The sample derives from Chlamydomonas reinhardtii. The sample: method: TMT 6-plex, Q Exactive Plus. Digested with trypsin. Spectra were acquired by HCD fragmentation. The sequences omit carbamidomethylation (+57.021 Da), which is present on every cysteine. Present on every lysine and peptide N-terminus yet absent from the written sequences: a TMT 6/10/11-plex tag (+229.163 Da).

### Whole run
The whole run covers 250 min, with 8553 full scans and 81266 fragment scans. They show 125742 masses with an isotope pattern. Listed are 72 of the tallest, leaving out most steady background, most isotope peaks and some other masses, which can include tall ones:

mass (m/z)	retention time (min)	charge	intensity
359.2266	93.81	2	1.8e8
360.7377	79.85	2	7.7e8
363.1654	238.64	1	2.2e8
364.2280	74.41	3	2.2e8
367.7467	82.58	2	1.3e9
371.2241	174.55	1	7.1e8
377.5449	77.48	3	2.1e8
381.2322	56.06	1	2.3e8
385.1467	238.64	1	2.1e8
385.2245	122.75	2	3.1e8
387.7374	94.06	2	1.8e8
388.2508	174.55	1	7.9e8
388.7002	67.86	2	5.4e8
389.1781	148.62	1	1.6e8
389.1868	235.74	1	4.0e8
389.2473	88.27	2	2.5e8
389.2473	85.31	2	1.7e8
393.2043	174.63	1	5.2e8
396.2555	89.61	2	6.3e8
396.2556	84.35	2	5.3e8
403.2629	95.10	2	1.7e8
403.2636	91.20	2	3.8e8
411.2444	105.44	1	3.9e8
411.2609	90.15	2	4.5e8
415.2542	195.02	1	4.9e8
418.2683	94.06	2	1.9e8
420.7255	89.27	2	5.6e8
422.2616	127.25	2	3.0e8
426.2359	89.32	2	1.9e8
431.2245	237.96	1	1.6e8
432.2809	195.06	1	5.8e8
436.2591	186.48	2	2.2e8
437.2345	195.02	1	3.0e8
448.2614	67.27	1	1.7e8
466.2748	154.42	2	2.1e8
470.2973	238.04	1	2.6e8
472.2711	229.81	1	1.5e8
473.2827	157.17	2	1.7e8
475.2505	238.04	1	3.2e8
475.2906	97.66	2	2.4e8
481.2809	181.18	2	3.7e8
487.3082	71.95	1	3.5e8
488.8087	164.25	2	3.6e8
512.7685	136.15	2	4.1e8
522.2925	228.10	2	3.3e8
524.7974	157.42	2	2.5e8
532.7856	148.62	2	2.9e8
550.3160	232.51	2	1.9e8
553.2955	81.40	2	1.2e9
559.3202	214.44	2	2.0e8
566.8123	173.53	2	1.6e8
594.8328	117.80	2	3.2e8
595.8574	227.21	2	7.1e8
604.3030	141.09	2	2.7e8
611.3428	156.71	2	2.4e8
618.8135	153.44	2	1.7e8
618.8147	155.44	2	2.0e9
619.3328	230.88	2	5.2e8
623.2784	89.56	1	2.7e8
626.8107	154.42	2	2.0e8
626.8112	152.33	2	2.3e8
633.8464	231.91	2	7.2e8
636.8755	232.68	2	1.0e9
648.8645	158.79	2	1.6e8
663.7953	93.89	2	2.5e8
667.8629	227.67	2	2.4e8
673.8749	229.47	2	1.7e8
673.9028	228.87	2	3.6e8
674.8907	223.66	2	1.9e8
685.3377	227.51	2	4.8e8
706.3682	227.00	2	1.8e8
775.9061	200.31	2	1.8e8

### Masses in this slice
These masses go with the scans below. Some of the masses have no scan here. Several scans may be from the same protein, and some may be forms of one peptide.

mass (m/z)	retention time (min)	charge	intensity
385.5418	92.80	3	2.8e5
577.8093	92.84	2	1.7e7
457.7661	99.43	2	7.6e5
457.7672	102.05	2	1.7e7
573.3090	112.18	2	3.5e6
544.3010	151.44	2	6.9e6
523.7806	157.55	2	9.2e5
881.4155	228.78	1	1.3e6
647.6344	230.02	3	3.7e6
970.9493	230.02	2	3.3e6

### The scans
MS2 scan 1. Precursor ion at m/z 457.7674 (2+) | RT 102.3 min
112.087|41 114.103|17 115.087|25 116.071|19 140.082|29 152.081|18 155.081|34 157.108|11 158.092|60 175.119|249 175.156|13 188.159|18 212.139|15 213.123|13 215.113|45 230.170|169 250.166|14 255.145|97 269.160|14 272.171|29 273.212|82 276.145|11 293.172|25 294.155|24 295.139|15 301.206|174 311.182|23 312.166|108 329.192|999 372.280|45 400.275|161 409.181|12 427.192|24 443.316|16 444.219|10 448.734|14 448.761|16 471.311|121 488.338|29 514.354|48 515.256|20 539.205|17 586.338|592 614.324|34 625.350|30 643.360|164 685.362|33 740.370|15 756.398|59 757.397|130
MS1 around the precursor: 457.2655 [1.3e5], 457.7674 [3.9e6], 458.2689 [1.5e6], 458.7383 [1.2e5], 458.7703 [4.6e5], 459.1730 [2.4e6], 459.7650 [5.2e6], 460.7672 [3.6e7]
Peptide call: AVADGPR (confident, 99%)
Peak assignments: Imm-R-NH3 112.087; GP internal 155.081; y1-H2O+ 157.108; y1-NH3+ 158.092; y1+ 175.119; intact tag 230.170; y2-NH3+ 255.145; y2+ 272.171; a1+ 273.212; b1+ 301.206; y3-H2O+ 311.182; y3-NH3+ 312.166; y3+ 329.192; a2+ 372.280; b2+ 400.275; y4-NH3+ 427.192; a3+ 443.316; y4+ 444.219; prec-H2O++ 448.761; b3+ 471.311; y5+ 515.256; b4+ 586.338; y6+ 614.324; b5-H2O+ 625.350; b5+ 643.360

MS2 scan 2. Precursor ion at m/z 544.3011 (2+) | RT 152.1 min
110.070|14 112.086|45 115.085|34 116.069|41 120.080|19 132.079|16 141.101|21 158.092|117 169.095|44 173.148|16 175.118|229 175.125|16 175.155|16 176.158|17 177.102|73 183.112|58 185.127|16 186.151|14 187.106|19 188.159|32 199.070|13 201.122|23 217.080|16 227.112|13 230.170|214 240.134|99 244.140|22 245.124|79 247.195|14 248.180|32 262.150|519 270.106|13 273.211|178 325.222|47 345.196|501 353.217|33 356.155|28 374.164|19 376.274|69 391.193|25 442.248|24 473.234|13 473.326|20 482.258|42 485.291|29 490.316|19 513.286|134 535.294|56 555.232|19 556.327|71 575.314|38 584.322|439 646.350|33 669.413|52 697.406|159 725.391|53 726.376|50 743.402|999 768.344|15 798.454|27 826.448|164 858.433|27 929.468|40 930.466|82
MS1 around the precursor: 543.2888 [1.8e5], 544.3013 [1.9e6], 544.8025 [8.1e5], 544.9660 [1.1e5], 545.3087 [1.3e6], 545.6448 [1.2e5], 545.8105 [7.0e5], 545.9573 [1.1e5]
Peptide call: DPAAIESR (confident, 99%)
Peak assignments: Imm-R-NH3 112.086; PA-CO internal 141.101; y1-NH3+ 158.092; PA internal 169.095; y1+ 175.118; AI internal 185.127; ES-H2O internal 199.070; ES internal 217.080; intact tag 230.170; PAA internal 240.134; y2-H2O+ 244.140; y2-NH3+ 245.124; y2+ 262.150; b1+ 345.196; PAAI internal 353.217; y3-NH3+ 374.164; y3+ 391.193; b2+ 442.248; PAAIE internal 482.258; a3+ 485.291; b3+ 513.286; prec-H2O++ 535.294; a4+ 556.327; y5+ 575.314; b4+ 584.322; y6+ 646.350; a5+ 669.413; b5+ 697.406; y7-H2O+ 725.391; y7-NH3+ 726.376; y7+ 743.402; a6+ 798.454; b6+ 826.448

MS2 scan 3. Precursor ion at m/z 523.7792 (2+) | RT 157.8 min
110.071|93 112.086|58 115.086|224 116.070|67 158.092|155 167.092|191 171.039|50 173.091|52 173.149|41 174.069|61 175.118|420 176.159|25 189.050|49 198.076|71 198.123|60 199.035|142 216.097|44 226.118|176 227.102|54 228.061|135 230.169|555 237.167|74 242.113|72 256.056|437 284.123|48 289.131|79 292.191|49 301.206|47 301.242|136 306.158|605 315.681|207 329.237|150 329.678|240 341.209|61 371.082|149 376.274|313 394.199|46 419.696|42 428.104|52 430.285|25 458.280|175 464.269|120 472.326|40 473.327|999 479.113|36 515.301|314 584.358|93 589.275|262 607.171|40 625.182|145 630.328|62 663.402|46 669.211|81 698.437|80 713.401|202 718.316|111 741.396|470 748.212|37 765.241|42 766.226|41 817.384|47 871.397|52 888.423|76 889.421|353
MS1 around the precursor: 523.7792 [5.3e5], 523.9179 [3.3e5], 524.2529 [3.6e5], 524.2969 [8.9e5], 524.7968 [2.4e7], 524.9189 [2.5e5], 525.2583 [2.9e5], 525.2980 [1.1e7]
Peptide call: VEGPEMR (confident, 98%)
Peak assignments: Imm-R-NH3 112.086; y1-NH3+ 158.092; y1+ 175.118; intact tag 230.169; EGP internal 284.123; y2-NH3+ 289.131; a1+ 301.242; y2+ 306.158; b1+ 329.237; a2+ 430.285; b2+ 458.280; b3+ 515.301; y5+ 589.275; a5+ 713.401; y6+ 718.316; b5+ 741.396

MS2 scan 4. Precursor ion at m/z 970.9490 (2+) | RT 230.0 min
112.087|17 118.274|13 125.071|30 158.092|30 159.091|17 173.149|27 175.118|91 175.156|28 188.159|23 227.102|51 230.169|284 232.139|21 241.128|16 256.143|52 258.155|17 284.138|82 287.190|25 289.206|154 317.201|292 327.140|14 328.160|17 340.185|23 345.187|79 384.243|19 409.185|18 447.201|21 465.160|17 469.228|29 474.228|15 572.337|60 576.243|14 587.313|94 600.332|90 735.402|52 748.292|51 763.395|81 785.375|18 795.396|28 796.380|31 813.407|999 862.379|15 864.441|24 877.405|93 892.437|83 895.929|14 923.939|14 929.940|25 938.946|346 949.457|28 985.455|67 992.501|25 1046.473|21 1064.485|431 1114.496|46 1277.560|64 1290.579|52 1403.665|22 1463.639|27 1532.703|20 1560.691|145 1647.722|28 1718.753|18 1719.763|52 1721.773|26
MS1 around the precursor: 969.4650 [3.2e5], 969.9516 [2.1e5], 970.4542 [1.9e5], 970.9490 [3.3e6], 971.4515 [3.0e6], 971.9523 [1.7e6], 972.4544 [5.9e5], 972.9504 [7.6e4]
Peptide call: SPWYEGDPELESM(+15.99)R (confident, 99%)
Peak assignments: Imm-R-NH3 112.087; y1-NH3+ 158.092; Imm-W 159.091; y1+ 175.118; intact tag 230.169; y2-CH4SO+ 258.155; a1+ 289.206; b1+ 317.201; PEL internal 340.185; y3-CH4SO+ 345.187; y3+ 409.185; PWY internal 447.201; YEGD internal 465.160; PELE internal 469.228; y4-CH4SO+ 474.228; a3+ 572.337; PWYE internal 576.243; y5-CH4SO+ 587.313; b3+ 600.332; a4+ 735.402; PWYEGD internal 748.292; b4+ 763.395; y7-CH4SO+ 813.407; a5+ 864.441; y7+ 877.405; b5+ 892.437; prec-CH4SO++ 938.946; b6+ 949.457; y9-CH4SO+ 985.455; b7-H2O+ 1046.473; b7+ 1064.485; y10-CH4SO+ 1114.496; y11-CH4SO+ 1277.560; b9+ 1290.579; b10+ 1403.665; y12-CH4SO+ 1463.639; b11+ 1532.703; y13-CH4SO+ 1560.691

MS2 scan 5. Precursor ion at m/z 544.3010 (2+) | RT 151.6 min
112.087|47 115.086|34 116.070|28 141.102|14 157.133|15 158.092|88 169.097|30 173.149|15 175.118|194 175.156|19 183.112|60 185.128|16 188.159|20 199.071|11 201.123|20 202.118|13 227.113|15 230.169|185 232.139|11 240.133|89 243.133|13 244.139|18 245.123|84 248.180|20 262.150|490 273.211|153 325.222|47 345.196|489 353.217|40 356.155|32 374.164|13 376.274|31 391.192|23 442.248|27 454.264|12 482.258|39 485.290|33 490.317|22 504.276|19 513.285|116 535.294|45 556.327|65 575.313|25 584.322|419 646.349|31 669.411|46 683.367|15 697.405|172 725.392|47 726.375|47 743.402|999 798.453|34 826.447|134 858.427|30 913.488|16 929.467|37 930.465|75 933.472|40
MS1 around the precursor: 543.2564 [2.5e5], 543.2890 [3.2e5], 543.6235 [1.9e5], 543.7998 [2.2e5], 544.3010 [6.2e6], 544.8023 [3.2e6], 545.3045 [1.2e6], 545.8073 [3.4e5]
Same precursor as scan 2. Recurring here: that scan's b5+, b6+, y1+, y2+, y3+, y5+, y6+ and y7+.
Peptide call: DPAAIESR (confident, 99%)
Peak assignments: Imm-R-NH3 112.087; PA-CO internal 141.102; AI-CO internal 157.133; y1-NH3+ 158.092; PA internal 169.097; y1+ 175.118; AI internal 185.128; intact tag 230.169; PAA internal 240.133; IE internal 243.133; y2-H2O+ 244.139; y2-NH3+ 245.123; y2+ 262.150; b1+ 345.196; PAAI internal 353.217; y3-NH3+ 374.164; y3+ 391.192; b2+ 442.248; PAAIE internal 482.258; a3+ 485.290; y4+ 504.276; b3+ 513.285; prec-H2O++ 535.294; a4+ 556.327; y5+ 575.313; b4+ 584.322; y6+ 646.349; a5+ 669.411; b5+ 697.405; y7-H2O+ 725.392; y7-NH3+ 726.375; y7+ 743.402; a6+ 798.453; b6+ 826.447; b7+ 913.488

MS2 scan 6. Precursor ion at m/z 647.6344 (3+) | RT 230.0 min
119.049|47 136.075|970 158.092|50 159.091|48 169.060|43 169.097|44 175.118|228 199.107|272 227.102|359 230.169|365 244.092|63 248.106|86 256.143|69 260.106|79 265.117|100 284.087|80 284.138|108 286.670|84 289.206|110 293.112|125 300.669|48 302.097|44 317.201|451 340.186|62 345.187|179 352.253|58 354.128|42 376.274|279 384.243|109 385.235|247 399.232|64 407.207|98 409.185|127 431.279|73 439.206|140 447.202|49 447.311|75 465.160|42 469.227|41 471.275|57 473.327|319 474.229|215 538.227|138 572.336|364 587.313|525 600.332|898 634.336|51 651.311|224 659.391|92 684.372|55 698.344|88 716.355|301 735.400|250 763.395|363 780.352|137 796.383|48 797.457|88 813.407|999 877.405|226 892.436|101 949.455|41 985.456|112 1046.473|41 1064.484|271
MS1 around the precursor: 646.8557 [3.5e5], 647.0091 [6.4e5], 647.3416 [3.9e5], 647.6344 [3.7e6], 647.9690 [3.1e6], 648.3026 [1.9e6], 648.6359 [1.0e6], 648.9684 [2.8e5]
The same neutral mass as scan 4, in a different charge state and at about the same time. Shared peaks include that scan's b3+, b4+, b5+, b6+, b7+, y1+, y3+ and y7+.
Peptide call: SPWYEGDPELESM(+15.99)R (confident, 99%)
Peak assignments: Imm-Y 136.075; y1-NH3+ 158.092; Imm-W 159.091; y1+ 175.118; PE-CO internal 199.107; PE internal 227.102; intact tag 230.169; PW-CO internal 256.143; YE-CO internal 265.117; EGD-H2O internal 284.087; PW internal 284.138; a1+ 289.206; YE internal 293.112; EGD internal 302.097; b1+ 317.201; PEL internal 340.186; y3-CH4SO+ 345.187; y7-CH4SO++ 407.207; y3+ 409.185; y7++ 439.206; PWY internal 447.202; YEGD internal 465.160; PELE internal 469.227; y4-CH4SO+ 474.229; y4+ 538.227; a3+ 572.336; y5-CH4SO+ 587.313; b3+ 600.332; y5+ 651.311; y6-CH4SO+ 716.355; a4+ 735.400; b4+ 763.395; y6+ 780.352; y7-CH4SO+ 813.407; y7+ 877.405; b5+ 892.436; b6+ 949.455; y9-CH4SO+ 985.456; b7-H2O+ 1046.473; b7+ 1064.484

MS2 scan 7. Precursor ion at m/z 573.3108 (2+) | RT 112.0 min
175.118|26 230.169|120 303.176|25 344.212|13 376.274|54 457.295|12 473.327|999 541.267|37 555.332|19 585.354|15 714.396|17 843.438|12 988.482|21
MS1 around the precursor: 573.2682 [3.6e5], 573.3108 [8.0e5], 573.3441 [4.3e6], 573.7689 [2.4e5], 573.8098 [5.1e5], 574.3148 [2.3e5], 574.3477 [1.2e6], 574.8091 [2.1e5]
Peptide call: NLQEEQR (fairly confident, 90%)
Peak assignments: y1+ 175.118; intact tag 230.169; y2+ 303.176; b1+ 344.212; b2+ 457.295; b3+ 585.354; b4+ 714.396; b5+ 843.438

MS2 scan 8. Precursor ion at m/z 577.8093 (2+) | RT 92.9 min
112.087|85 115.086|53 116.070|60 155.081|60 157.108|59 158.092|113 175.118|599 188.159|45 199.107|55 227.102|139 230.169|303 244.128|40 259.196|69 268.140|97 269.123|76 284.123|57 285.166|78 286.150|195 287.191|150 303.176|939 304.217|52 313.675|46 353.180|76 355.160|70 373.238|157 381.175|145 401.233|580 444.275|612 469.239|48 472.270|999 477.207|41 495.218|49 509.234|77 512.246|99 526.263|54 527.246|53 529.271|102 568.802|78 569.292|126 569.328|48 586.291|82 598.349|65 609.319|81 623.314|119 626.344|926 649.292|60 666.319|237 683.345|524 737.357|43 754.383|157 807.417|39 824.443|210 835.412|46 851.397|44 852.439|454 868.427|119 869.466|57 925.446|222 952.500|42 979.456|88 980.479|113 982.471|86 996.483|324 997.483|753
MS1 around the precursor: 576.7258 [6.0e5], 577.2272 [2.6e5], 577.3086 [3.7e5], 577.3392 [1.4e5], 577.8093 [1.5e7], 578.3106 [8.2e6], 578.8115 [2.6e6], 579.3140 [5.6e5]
Peptide call: GNAPGPEQR (confident, 99%)
Peak assignments: Imm-R-NH3 112.087; PG internal 155.081; y1-H2O+ 157.108; y1-NH3+ 158.092; y1+ 175.118; PE-CO internal 199.107; PE internal 227.102; intact tag 230.169; a1+ 259.196; GPE internal 284.123; y2-H2O+ 285.166; y2-NH3+ 286.150; b1+ 287.191; y2+ 303.176; PEQ internal 355.160; a2+ 373.238; PGPE internal 381.175; b2+ 401.233; a3+ 444.275; b3+ 472.270; PGPEQ internal 509.234; y4-NH3+ 512.246; y4+ 529.271; prec-H2O++ 568.802; prec-NH3++ 569.292; b4+ 569.328; y5+ 586.291; a5+ 598.349; b5-NH3+ 609.319; b5+ 626.344; y6-NH3+ 666.319; y6+ 683.345; y7-NH3+ 737.357; y7+ 754.383; a7+ 824.443; b7-NH3+ 835.412; y8-NH3+ 851.397; b7+ 852.439; y8+ 868.427

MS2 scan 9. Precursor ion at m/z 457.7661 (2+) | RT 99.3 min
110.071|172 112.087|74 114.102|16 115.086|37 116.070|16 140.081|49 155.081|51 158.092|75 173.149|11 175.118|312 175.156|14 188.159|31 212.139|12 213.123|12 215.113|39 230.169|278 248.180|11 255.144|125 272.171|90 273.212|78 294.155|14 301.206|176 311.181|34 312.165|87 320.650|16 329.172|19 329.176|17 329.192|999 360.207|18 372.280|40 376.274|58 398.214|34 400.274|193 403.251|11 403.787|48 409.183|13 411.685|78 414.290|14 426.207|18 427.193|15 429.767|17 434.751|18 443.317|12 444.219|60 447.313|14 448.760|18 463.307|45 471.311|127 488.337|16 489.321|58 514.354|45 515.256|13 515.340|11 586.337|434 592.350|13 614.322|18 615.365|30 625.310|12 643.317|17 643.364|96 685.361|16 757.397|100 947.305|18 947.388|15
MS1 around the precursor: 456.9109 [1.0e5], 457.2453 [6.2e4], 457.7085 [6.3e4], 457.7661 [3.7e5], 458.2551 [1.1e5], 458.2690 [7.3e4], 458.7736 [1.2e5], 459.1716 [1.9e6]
The same precursor as scan 1, but 3 min earlier. Recurring here: scan 1's b4+, b5+, y1+, y2+, y3+, y4+, y5+ and y6+.
Peptide call: AVADGPR (confident, 99%)
Peak assignments: Imm-R-NH3 112.087; GP internal 155.081; y1-NH3+ 158.092; y1+ 175.118; intact tag 230.169; y2-NH3+ 255.144; y2+ 272.171; a1+ 273.212; b1+ 301.206; y3-H2O+ 311.181; y3-NH3+ 312.165; y3+ 329.192; a2+ 372.280; b2+ 400.274; y4-H2O+ 426.207; y4-NH3+ 427.193; a3+ 443.317; y4+ 444.219; prec-H2O++ 448.760; b3+ 471.311; y5+ 515.256; b4+ 586.337; y6+ 614.322; a5+ 615.365; b5+ 643.364

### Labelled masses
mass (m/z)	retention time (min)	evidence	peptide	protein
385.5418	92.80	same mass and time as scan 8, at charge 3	GNAPGPEQR	Flagellar associated protein (A0A2K3DV98)
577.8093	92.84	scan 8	GNAPGPEQR	Flagellar associated protein (A0A2K3DV98)
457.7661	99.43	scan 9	AVADGPR	Flagellar associated protein (A0A2K3DV98)
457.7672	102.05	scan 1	AVADGPR	Flagellar associated protein (A0A2K3DV98)
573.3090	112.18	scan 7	NLQEEQR	Flagellar associated protein (A0A2K3DV98)
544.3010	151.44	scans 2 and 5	DPAAIESR	Flagellar associated protein (A0A2K3DV98)
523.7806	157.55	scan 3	VEGPEMR	Flagellar associated protein (A0A2K3DV98)
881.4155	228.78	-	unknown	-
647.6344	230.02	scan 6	SPWYEGDPELESM(+15.99)R	Flagellar associated protein (A0A2K3DV98)
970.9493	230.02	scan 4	SPWYEGDPELESM(+15.99)R	Flagellar associated protein (A0A2K3DV98)

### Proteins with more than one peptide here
- Scans 1, 2, 3, 4, 5, 6, 7, 8 and 9: 6 peptides of Flagellar associated protein (CHLRE_03g145387v5, A0A2K3DV98). These scans cover residues 49-62, 91-97, 165-172, 376-384, 398-404 and 433-439 of its 528 residues.